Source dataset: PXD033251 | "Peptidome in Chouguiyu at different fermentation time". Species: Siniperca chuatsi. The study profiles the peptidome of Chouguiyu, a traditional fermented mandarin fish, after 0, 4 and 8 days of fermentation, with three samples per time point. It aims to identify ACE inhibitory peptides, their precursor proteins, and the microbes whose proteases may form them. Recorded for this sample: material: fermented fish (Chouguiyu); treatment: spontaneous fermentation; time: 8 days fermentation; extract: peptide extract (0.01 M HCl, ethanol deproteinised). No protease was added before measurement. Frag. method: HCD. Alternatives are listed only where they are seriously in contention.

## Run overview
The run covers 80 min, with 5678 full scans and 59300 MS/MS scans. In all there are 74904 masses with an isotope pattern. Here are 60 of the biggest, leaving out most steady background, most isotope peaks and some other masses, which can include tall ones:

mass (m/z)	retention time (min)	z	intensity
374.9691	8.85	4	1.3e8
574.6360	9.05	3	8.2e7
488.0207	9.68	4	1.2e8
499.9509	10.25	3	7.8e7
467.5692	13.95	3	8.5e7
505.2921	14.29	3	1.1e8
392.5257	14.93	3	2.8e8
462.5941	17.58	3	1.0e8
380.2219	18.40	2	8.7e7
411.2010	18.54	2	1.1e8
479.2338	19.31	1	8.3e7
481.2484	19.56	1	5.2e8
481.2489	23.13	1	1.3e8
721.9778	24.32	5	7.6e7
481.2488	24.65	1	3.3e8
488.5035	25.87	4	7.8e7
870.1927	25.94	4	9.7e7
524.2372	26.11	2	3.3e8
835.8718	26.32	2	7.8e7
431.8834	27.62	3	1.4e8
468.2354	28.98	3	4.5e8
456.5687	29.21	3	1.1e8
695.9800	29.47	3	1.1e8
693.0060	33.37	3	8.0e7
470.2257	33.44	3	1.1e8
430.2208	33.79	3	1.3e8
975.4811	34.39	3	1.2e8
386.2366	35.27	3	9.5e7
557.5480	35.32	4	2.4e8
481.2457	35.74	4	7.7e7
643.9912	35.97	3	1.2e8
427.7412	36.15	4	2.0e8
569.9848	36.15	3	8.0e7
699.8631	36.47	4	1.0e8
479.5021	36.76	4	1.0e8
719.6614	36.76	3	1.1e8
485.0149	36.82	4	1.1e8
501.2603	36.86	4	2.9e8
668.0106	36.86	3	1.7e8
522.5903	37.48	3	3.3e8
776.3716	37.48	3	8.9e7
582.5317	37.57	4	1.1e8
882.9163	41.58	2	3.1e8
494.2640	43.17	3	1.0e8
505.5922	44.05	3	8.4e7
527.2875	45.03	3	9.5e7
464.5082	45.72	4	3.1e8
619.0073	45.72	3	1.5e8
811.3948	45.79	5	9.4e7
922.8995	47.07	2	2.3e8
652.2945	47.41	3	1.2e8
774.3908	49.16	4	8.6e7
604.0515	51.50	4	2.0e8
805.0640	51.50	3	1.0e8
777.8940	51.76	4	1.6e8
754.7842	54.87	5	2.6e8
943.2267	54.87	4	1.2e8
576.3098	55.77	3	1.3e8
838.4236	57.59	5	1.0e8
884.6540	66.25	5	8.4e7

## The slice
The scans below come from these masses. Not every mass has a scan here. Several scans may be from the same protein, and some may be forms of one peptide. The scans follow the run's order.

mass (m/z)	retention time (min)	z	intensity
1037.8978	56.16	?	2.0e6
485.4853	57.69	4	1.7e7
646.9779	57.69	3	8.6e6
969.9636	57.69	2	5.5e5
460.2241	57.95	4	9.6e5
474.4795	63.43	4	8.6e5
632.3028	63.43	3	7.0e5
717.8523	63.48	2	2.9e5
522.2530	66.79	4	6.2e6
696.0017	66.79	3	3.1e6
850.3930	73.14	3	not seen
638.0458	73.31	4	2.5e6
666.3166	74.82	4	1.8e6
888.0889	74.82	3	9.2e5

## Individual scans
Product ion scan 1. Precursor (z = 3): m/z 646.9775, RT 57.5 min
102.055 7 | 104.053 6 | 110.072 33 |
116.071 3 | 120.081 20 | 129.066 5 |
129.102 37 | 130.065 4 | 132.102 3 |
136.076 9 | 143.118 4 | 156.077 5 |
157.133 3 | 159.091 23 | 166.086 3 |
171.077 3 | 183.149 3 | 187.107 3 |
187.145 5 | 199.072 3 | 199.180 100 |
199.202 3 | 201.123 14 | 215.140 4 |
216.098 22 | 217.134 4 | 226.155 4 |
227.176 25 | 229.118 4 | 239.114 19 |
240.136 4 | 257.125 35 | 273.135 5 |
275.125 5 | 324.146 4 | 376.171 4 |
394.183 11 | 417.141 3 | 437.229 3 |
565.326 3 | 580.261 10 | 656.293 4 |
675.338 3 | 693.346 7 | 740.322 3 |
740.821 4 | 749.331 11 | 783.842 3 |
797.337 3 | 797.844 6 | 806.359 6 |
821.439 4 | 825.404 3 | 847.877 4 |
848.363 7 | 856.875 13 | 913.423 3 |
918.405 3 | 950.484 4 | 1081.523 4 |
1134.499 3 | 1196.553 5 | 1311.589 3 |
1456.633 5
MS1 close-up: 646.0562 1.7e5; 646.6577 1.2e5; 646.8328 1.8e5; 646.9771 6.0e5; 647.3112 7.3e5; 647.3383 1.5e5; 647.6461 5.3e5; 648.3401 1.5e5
Peaks accounted for: y1-H2O at 102.055; immonium M at 104.053; immonium H at 110.072; y2 2+ at 129.066; immonium W at 159.091; internal-IT-CO at 187.145; a2 at 199.180; internal-IT at 215.140; internal-TN at 216.098; b2 at 227.176; y2-H2O at 239.114; y2 at 257.125; internal-HH at 275.125; internal-WH at 324.146; y3-H2O at 376.171; y3 at 394.183; internal-WDD at 417.141; internal-IWH at 437.229; internal-KIWH at 565.326; y4 at 580.261; y10 2+ at 656.293; y5-H2O at 675.338; y5 at 693.346; y11-H2O 2+ at 740.322; y11-NH3 2+ at 740.821; y11 2+ at 749.331; y12-NH3 2+ at 797.844; y12 2+ at 806.359; y6 at 821.439; y13-H2O 2+ at 847.877; y13-NH3 2+ at 848.363; y13 2+ at 856.875; y14 2+ at 913.423; y7 at 950.484; y8 at 1081.523; y9 at 1196.553; y10 at 1311.589
Call: IITNWDDMEKIWHHT, probability 0.99
Protein: Skeletal muscle alpha-actin (Q6TKP3, Siniperca chuatsi)

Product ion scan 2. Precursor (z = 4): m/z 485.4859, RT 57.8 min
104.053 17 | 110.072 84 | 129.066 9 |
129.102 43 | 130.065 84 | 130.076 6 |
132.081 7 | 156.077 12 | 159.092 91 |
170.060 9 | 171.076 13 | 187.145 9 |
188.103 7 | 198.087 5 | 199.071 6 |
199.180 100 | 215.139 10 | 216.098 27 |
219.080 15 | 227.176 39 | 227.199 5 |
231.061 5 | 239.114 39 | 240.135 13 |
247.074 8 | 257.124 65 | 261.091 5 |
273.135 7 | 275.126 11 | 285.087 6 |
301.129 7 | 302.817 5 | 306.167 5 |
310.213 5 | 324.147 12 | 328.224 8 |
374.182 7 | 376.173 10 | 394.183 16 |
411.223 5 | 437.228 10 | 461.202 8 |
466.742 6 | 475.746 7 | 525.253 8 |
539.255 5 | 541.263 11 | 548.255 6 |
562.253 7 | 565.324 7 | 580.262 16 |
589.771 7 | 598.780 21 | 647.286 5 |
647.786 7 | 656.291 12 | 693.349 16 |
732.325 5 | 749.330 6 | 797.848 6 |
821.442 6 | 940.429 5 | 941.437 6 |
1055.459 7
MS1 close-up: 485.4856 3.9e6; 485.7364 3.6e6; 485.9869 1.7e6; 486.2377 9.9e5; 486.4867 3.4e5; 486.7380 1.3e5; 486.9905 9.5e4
The same neutral mass as scan 1, at another charge and at about the same time. The peaks in common include that scan's y2, y2 2+, y3, y4, y5, y6, y10 2+ and y11 2+.
Peaks accounted for: immonium M at 104.053; immonium H at 110.072; y2 2+ at 129.066; immonium W at 159.092; internal-IT-CO at 187.145; internal-TN-CO at 188.103; internal-TN-H2O at 198.087; a2 at 199.180; internal-IT at 215.139; internal-TN at 216.098; internal-DM-CO at 219.080; b2 at 227.176; internal-DD at 231.061; y2-H2O at 239.114; internal-DM at 247.074; y2 at 257.124; internal-ME at 261.091; internal-NW-CO at 273.135; internal-HH at 275.126; internal-NW at 301.129; b3-H2O at 310.213; internal-WH at 324.147; b3 at 328.224; y3-H2O at 376.173; y3 at 394.183; y6 2+ at 411.223; internal-IWH at 437.228; internal-WHH at 461.202; y7-H2O 2+ at 466.742; y7 2+ at 475.746; y8 2+ at 541.263; y4-H2O at 562.253; internal-KIWH at 565.324; y4 at 580.262; y9-H2O 2+ at 589.771; y9 2+ at 598.780; y10-H2O 2+ at 647.286; y10-NH3 2+ at 647.786; y10 2+ at 656.291; y5 at 693.349; y11 2+ at 749.330; y12-NH3 2+ at 797.848; y6 at 821.442
Call: IITNWDDMEKIWHHT, probability 0.99
Protein: Skeletal muscle alpha-actin (Q6TKP3, Siniperca chuatsi)

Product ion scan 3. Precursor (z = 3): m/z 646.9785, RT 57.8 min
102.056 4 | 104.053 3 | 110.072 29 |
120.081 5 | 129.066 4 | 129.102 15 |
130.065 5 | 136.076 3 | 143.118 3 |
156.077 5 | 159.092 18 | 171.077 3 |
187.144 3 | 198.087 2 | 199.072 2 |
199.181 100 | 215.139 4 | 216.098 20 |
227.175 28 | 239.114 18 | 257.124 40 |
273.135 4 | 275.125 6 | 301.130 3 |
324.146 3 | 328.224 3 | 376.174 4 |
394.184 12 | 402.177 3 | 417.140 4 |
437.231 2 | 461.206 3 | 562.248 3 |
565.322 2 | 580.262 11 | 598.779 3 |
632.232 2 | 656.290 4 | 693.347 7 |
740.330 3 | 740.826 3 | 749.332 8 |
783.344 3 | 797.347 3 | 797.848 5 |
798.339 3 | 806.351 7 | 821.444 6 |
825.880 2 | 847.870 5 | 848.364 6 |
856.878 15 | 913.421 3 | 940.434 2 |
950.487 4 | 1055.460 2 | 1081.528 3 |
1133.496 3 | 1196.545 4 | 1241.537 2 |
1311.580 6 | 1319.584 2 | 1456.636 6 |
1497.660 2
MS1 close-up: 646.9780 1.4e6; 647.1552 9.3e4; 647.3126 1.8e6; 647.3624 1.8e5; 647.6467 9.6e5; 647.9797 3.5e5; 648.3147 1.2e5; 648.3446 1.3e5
The same neutral mass as scan 2, in a different charge state and at about the same time. Recurring here: scan 2's y2 2+, y3, y4, y5, y6, y9 2+, y10 2+ and y11 2+.
Peaks accounted for: y1-H2O at 102.056; immonium M at 104.053; immonium H at 110.072; y2 2+ at 129.066; immonium W at 159.092; internal-IT-CO at 187.144; internal-TN-H2O at 198.087; a2 at 199.181; internal-IT at 215.139; internal-TN at 216.098; b2 at 227.175; y2-H2O at 239.114; y2 at 257.124; internal-NW-CO at 273.135; internal-HH at 275.125; internal-NW at 301.130; internal-WH at 324.146; b3 at 328.224; y3-H2O at 376.174; y3 at 394.184; internal-TNW at 402.177; internal-WDD at 417.140; internal-IWH at 437.231; internal-WHH at 461.206; y4-H2O at 562.248; internal-KIWH at 565.322; y4 at 580.262; y9 2+ at 598.779; y10 2+ at 656.290; y5 at 693.347; y11-H2O 2+ at 740.330; y11-NH3 2+ at 740.826; y11 2+ at 749.332; y12-H2O 2+ at 797.347; y12-NH3 2+ at 797.848; y12 2+ at 806.351; y6 at 821.444; y13-H2O 2+ at 847.870; y13-NH3 2+ at 848.364; y13 2+ at 856.878; y14 2+ at 913.421; y7 at 950.487; y8 at 1081.528; y9 at 1196.545; y10 at 1311.580; y11 at 1497.660
Call: IITNWDDMEKIWHHT, probability 0.99
Protein: Skeletal muscle alpha-actin (Q6TKP3, Siniperca chuatsi)

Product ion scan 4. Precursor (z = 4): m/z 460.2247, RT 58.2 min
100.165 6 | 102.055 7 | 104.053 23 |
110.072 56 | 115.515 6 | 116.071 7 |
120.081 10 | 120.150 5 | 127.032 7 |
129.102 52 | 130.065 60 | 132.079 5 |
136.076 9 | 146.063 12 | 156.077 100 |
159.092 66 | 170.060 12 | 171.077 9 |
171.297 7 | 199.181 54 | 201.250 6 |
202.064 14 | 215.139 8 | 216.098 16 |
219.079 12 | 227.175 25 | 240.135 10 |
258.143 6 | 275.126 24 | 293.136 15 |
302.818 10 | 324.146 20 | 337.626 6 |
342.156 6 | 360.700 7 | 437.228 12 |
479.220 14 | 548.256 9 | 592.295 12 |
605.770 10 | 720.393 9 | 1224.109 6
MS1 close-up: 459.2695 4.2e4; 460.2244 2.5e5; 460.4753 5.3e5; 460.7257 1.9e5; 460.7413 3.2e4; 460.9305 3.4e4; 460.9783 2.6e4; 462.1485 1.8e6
Relative to scan 1, the neutral mass is about 101.04 Da lighter. The peaks in common include that scan's b2. Moved by the same mass, divided by the ion's charge: scan 1's y3 to 293.136 (y2 here), y4 to 479.220 (y3 here), y5 to 592.295 (y4 here), y6 to 720.393 (y5 here), y10 2+ to 605.770 (y9 2+ here).
Peaks accounted for: immonium E at 102.055; immonium M at 104.053; immonium H at 110.072; y1 at 156.077; immonium W at 159.092; a2 at 199.181; internal-IT at 215.139; internal-TN at 216.098; b2 at 227.175; internal-EK-H2O at 240.135; internal-EK at 258.143; y2-H2O at 275.126; y2 at 293.136; internal-WH at 324.146; y5 2+ at 360.700; internal-IWH at 437.228; y3 at 479.220; y8 2+ at 548.256; y4 at 592.295; y9 2+ at 605.770; y5 at 720.393
Call: IITNWDDMEKIWHH, probability 0.99
Protein: Skeletal muscle alpha-actin (Q6TKP3, Siniperca chuatsi)

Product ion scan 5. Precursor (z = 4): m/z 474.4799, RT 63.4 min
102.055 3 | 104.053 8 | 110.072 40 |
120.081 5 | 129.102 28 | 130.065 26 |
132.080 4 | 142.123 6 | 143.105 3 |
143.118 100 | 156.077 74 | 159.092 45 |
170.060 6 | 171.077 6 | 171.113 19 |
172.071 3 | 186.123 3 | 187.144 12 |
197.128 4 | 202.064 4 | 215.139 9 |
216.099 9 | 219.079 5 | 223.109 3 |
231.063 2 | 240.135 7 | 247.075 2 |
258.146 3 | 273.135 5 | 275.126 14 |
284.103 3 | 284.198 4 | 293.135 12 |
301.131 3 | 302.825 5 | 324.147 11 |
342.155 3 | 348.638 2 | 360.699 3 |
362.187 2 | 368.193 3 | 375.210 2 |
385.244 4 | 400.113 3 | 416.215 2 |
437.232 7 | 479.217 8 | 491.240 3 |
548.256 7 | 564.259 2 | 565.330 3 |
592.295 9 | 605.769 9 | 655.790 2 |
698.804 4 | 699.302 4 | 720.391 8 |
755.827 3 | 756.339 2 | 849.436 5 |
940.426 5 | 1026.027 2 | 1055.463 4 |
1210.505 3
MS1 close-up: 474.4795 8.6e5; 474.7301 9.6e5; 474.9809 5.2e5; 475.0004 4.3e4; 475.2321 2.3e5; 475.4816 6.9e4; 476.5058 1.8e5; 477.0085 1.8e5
Relative to scan 4, the neutral mass is about 57.02 Da heavier. Shared peaks include that scan's y1, y2, y3, y4, y5, y5 2+, y8 2+ and y9 2+. Shifted by that mass: that scan's b2 to 284.198 (b3 here).
Peaks accounted for: immonium E at 102.055; immonium M at 104.053; immonium H at 110.072; a2 at 143.118; y1 at 156.077; immonium W at 159.092; b2 at 171.113; internal-IT-CO at 187.144; internal-IT-H2O at 197.128; internal-IT at 215.139; internal-TN at 216.099; internal-DM-CO at 219.079; internal-DD at 231.063; internal-EK-H2O at 240.135; internal-DM at 247.075; internal-EK at 258.146; internal-NW-CO at 273.135; y2-H2O at 275.126; b3 at 284.198; y2 at 293.135; internal-NW at 301.131; internal-WH at 324.147; y5 2+ at 360.699; b4 at 385.244; y6-H2O 2+ at 416.215; internal-IWH at 437.232; y3 at 479.217; y8 2+ at 548.256; y4 at 592.295; y9 2+ at 605.769; y10 2+ at 698.804; y10 2+ isotope at 699.302; y5 at 720.391; y11 2+ at 755.827; y6 at 849.436
Call: GIITNWDDMEKIWHH, probability 0.99
Protein: Skeletal muscle alpha-actin (Q6TKP3, Siniperca chuatsi)

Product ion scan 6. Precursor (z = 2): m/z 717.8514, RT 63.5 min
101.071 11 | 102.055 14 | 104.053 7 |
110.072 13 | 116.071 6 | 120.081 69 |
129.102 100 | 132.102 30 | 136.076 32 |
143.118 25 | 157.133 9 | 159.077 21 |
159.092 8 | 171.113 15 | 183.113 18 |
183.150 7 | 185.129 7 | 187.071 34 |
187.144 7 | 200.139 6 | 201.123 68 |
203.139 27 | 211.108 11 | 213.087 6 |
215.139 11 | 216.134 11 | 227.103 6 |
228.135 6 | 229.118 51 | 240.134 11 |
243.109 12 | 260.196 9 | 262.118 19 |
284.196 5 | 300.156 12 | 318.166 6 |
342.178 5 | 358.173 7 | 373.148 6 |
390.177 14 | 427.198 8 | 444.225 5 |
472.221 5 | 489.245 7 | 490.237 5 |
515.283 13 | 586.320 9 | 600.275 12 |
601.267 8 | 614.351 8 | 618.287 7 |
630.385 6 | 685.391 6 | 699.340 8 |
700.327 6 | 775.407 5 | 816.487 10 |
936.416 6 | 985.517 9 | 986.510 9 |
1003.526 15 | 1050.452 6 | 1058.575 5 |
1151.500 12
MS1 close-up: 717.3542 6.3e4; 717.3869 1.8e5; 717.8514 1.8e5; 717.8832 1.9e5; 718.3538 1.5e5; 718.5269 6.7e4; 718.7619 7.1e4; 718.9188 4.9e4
Compared with scan 5, the neutral mass is about 460.20 Da lighter. Shared peaks include scan 5's b2 and b3. Moved by the same mass: that scan's y5 to 260.196 (y2 here).
Peaks accounted for: immonium E at 102.055; immonium M at 104.053; y1 at 132.102; a2 at 143.118; immonium W at 159.092; b2 at 171.113; y2 at 260.196; b3 at 284.196; y5-NH3 at 618.287; y7 at 936.416; y8 at 1050.452; y9 at 1151.500
Call: GIITNWDDMEKI, probability 0.90
Protein: Skeletal muscle alpha-actin (Q6TKP3, Siniperca chuatsi)

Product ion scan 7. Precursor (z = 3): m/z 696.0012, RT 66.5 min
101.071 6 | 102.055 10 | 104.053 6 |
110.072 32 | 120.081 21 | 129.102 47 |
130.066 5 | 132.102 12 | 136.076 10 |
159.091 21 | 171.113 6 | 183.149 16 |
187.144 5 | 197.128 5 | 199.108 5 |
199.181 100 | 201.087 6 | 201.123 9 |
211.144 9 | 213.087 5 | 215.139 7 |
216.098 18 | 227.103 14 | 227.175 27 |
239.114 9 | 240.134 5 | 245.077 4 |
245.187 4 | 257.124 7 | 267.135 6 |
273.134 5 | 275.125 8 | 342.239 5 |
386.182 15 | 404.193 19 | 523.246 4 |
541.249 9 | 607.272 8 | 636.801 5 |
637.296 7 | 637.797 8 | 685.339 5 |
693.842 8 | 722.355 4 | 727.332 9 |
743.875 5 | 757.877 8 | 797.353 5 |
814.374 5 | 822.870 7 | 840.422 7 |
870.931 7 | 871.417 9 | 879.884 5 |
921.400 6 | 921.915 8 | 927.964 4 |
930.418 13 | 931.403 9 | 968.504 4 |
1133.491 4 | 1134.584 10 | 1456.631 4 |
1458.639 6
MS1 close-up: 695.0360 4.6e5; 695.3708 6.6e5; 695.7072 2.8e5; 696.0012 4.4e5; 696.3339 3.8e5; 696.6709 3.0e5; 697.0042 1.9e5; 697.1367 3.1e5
Compared with scan 2, the neutral mass is about 147.07 Da heavier. Shared peaks include that scan's b2. Shifted by that mass: scan 2's y2 to 404.193 (y3 here), y3 to 541.249 (y4 here), y4 to 727.332 (y5 here), y5 to 840.422 (y6 here), y6 to 968.504 (y7 here).
Peaks accounted for: immonium E at 102.055; immonium M at 104.053; immonium H at 110.072; immonium F at 120.081; immonium W at 159.091; internal-IT-CO at 187.144; internal-IT-H2O at 197.128; a2 at 199.181; internal-IT at 215.139; internal-TN at 216.098; b2 at 227.175; internal-HT at 239.114; y2 at 267.135; internal-HH at 275.125; y3-H2O at 386.182; y3 at 404.193; y4-H2O at 523.246; y4 at 541.249; y5 at 727.332; y12 2+ at 822.870; y6 at 840.422; y13 2+ at 879.884; y14-H2O 2+ at 921.400; y14-NH3 2+ at 921.915; y14 2+ at 930.418; y7 at 968.504; y11 at 1458.639
Call: IITNWDDMEKIWHHTF, probability 0.99
Protein: Skeletal muscle alpha-actin (Q6TKP3, Siniperca chuatsi)

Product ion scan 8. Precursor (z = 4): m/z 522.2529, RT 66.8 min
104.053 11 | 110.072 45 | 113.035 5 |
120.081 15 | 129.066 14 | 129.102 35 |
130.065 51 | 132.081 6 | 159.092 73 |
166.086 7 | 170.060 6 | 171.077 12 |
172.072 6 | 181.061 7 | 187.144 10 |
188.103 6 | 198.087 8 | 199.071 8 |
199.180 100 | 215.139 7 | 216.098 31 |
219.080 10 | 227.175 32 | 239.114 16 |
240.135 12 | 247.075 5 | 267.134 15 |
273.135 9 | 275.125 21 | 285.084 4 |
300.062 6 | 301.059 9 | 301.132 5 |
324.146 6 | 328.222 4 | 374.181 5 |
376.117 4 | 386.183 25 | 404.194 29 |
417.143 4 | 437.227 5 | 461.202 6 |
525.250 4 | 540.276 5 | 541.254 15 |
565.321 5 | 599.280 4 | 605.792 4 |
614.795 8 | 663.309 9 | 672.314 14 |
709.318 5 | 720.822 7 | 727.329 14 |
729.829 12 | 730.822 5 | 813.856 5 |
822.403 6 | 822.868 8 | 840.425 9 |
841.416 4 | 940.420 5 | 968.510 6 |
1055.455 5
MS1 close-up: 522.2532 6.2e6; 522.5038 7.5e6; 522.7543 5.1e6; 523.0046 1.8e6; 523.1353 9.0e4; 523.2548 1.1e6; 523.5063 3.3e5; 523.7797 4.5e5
Same neutral mass as scan 7, in a different charge state and at about the same time. Recurring here: that scan's b2, y2, y3, y4, y5, y7 and y12 2+.
Peaks accounted for: immonium M at 104.053; immonium H at 110.072; immonium F at 120.081; immonium W at 159.092; y1 at 166.086; internal-IT-CO at 187.144; internal-TN-CO at 188.103; internal-TN-H2O at 198.087; a2 at 199.180; internal-IT at 215.139; internal-TN at 216.098; internal-DM-CO at 219.080; b2 at 227.175; internal-HT at 239.114; internal-DM at 247.075; y2 at 267.134; internal-NW-CO at 273.135; internal-HH at 275.125; internal-NW at 301.132; internal-WH at 324.146; b3 at 328.222; internal-DME at 376.117; y3-H2O at 386.183; y3 at 404.194; internal-WDD at 417.143; internal-IWH at 437.227; internal-WHH at 461.202; y8-H2O 2+ at 540.276; y4 at 541.254; internal-KIWH at 565.321; y9-H2O 2+ at 605.792; y9 2+ at 614.795; y10-H2O 2+ at 663.309; y10 2+ at 672.314; y5-H2O at 709.318; y11-H2O 2+ at 720.822; y5 at 727.329; y11 2+ at 729.829; y12-H2O 2+ at 813.856; y6-H2O at 822.403; y12 2+ at 822.868; y7 at 968.510
Call: IITNWDDMEKIWHHTF, probability 0.99
Protein: Skeletal muscle alpha-actin (Q6TKP3, Siniperca chuatsi)

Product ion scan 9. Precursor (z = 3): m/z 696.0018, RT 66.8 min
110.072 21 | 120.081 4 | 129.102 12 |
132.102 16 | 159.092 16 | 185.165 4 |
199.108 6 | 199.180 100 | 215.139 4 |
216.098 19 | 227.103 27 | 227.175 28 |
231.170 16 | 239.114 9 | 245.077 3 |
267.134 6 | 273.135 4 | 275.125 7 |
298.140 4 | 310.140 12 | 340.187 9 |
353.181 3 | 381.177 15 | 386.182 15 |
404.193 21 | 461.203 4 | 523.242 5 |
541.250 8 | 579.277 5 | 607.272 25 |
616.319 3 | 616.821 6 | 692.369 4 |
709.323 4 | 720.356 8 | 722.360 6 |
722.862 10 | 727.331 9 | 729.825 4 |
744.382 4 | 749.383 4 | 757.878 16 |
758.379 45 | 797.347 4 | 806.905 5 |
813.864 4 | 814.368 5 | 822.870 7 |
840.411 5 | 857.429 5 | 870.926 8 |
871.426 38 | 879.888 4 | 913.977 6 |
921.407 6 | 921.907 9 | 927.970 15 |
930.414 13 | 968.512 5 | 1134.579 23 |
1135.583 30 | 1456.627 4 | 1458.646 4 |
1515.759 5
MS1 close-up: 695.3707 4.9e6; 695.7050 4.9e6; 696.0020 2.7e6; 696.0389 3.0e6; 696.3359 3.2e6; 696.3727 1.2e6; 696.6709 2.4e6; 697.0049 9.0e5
The same neutral mass as scan 8, at another charge and at about the same time. The peaks in common include that scan's b2, y2, y3, y4, y5, y7, y11 2+ and y12 2+.
Peaks accounted for: immonium H at 110.072; immonium F at 120.081; immonium W at 159.092; a2 at 199.180; b2 at 227.175; y2 at 267.134; y3-H2O at 386.182; y3 at 404.193; internal-WHH at 461.203; y4-H2O at 523.242; y4 at 541.250; y5-H2O at 709.323; y5 at 727.331; y11 2+ at 729.825; y12-H2O 2+ at 813.864; y12-H2O 2+ isotope at 814.368; y12 2+ at 822.870; y6 at 840.411; y13 2+ at 879.888; y14-H2O 2+ at 921.407; y14-NH3 2+ at 921.907; y14 2+ at 930.414; y7 at 968.512; y11 at 1458.646
Call: IITNWDDMEKIWHHTF, probability 0.99
Protein: Skeletal muscle alpha-actin (Q6TKP3, Siniperca chuatsi)

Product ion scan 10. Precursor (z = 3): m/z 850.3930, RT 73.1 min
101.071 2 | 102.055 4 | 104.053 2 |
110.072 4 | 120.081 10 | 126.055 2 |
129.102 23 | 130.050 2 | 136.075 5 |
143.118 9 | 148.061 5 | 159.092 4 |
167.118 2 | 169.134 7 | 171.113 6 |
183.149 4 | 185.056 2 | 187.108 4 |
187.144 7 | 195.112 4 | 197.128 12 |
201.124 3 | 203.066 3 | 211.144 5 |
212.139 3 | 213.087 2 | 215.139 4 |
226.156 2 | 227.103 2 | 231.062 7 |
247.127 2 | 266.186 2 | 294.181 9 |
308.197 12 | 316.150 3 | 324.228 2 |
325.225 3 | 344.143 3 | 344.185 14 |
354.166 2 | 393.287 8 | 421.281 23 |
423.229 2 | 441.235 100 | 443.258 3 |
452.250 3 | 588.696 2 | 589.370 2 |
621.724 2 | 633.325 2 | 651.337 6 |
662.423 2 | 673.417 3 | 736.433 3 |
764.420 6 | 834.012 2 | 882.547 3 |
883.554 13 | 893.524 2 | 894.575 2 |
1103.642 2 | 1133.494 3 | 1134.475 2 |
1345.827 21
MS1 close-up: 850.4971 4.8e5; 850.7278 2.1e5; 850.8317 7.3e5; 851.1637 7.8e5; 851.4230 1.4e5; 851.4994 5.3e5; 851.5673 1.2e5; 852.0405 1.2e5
Peaks accounted for: immonium E at 102.055; immonium M at 104.053; immonium H at 110.072; immonium F at 120.081; y1-H2O at 130.050; immonium Y at 136.075; a2 at 143.118; y1 at 148.061; immonium W at 159.092; b2 at 171.113; b3-H2O at 266.186; y8 at 1133.494
Call: GIITNWDDMEKIWHHTFYNE, probability 0.60 or another sequence or form, probability 0.40
Protein: Skeletal muscle alpha-actin (Q6TKP3, Siniperca chuatsi), if the peptide is right

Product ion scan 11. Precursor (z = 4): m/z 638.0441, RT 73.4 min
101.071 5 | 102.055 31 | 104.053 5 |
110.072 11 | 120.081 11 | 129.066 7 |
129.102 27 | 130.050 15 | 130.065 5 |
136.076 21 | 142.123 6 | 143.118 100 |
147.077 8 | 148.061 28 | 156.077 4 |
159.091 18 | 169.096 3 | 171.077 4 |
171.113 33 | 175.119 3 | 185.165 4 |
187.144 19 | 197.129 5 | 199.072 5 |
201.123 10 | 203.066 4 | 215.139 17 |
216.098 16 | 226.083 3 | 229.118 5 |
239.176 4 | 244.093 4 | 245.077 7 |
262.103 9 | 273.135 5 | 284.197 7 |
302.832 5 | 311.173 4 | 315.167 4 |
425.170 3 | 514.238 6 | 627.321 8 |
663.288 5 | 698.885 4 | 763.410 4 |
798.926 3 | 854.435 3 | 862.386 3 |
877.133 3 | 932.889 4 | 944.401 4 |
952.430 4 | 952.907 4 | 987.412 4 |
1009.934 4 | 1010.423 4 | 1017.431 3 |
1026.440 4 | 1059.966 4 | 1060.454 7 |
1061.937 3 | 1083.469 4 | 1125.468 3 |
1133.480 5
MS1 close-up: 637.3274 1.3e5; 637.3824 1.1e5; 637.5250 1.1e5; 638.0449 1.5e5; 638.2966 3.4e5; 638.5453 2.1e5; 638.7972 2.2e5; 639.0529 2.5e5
Relative to scan 5, this peptide measures about 654.26 Da heavier. Recurring here: scan 5's b2 and b3. Moved by the same mass: scan 5's y3 to 1133.480 (y8 here).
Peaks accounted for: immonium E at 102.055; immonium M at 104.053; immonium H at 110.072; immonium F at 120.081; y1-H2O at 130.050; immonium Y at 136.076; a2 at 143.118; y1 at 148.061; immonium W at 159.091; b2 at 171.113; internal-IT-CO at 187.144; internal-IT-H2O at 197.129; internal-IT at 215.139; internal-TN at 216.098; y2-H2O at 244.093; y2-NH3 at 245.077; y2 at 262.103; b3 at 284.197; y3 at 425.170; y15-NH3 2+ at 1017.431; y8 at 1133.480
Call: GIITNWDDMEKIWHHTFYNE, probability 0.90
Protein: Skeletal muscle alpha-actin (Q6TKP3, Siniperca chuatsi)

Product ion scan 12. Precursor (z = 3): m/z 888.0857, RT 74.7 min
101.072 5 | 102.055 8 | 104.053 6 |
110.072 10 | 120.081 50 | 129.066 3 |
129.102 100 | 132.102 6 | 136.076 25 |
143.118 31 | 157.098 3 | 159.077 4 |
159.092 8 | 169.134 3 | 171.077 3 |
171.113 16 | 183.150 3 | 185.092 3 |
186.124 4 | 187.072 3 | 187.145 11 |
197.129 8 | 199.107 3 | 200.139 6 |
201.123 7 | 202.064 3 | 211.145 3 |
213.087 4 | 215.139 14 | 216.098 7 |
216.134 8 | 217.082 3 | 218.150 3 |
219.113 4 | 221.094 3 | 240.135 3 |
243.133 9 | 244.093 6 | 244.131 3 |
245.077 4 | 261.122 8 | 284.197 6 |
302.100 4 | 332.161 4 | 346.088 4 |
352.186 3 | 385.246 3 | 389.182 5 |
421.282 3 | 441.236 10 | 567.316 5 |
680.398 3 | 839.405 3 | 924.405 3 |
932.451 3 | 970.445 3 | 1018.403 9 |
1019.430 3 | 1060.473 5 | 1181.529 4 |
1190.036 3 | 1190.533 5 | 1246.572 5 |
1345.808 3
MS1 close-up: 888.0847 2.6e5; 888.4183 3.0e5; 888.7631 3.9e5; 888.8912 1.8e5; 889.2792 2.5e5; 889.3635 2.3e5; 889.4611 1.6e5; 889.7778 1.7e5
Against scan 11, the neutral mass is about 113.09 Da heavier. Shared peaks include scan 11's b2 and b3. Shifted by that mass: that scan's y8 to 1246.572 (y9 here).
Peaks accounted for: immonium E at 102.055; immonium M at 104.053; immonium H at 110.072; immonium F at 120.081; y1 at 132.102; immonium Y at 136.076; a2 at 143.118; immonium W at 159.092; b2 at 171.113; y2-H2O at 243.133; b3 at 284.197; b4 at 385.246; y18-NH3 2+ at 1181.529; y18 2+ at 1190.036; y18 2+ isotope at 1190.533; y9 at 1246.572
Call: GIITNWDDMEKIWHHTFYNEL, probability 0.90
Protein: Skeletal muscle alpha-actin (Q6TKP3, Siniperca chuatsi)

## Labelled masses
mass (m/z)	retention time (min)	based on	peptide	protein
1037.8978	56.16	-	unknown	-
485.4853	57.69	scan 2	IITNWDDMEKIWHHT	Skeletal muscle alpha-actin (Q6TKP3)
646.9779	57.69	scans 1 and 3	IITNWDDMEKIWHHT	Skeletal muscle alpha-actin (Q6TKP3)
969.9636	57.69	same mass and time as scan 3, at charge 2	IITNWDDMEKIWHHT	Skeletal muscle alpha-actin (Q6TKP3)
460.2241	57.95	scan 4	IITNWDDMEKIWHH	Skeletal muscle alpha-actin (Q6TKP3)
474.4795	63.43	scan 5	GIITNWDDMEKIWHH	Skeletal muscle alpha-actin (Q6TKP3)
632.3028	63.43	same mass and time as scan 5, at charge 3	GIITNWDDMEKIWHH	Skeletal muscle alpha-actin (Q6TKP3)
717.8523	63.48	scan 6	GIITNWDDMEKI	Skeletal muscle alpha-actin (Q6TKP3)
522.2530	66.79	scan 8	IITNWDDMEKIWHHTF	Skeletal muscle alpha-actin (Q6TKP3)
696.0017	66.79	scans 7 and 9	IITNWDDMEKIWHHTF	Skeletal muscle alpha-actin (Q6TKP3)
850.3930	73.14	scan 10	GIITNWDDMEKIWHHTFYNE (uncertain)	Skeletal muscle alpha-actin (Q6TKP3), if the peptide is right
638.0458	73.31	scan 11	GIITNWDDMEKIWHHTFYNE	Skeletal muscle alpha-actin (Q6TKP3)
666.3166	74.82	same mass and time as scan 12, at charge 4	GIITNWDDMEKIWHHTFYNEL	Skeletal muscle alpha-actin (Q6TKP3)
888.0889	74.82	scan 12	GIITNWDDMEKIWHHTFYNEL	Skeletal muscle alpha-actin (Q6TKP3)

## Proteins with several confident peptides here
- Scans 1, 2, 3, 4, 5, 6, 7, 8, 9, 11 and 12: 7 peptides of Skeletal muscle alpha-actin (Q6TKP3, Siniperca chuatsi). These scans cover residues 76-96 of its 377 residues. Scan 10 may belong here too.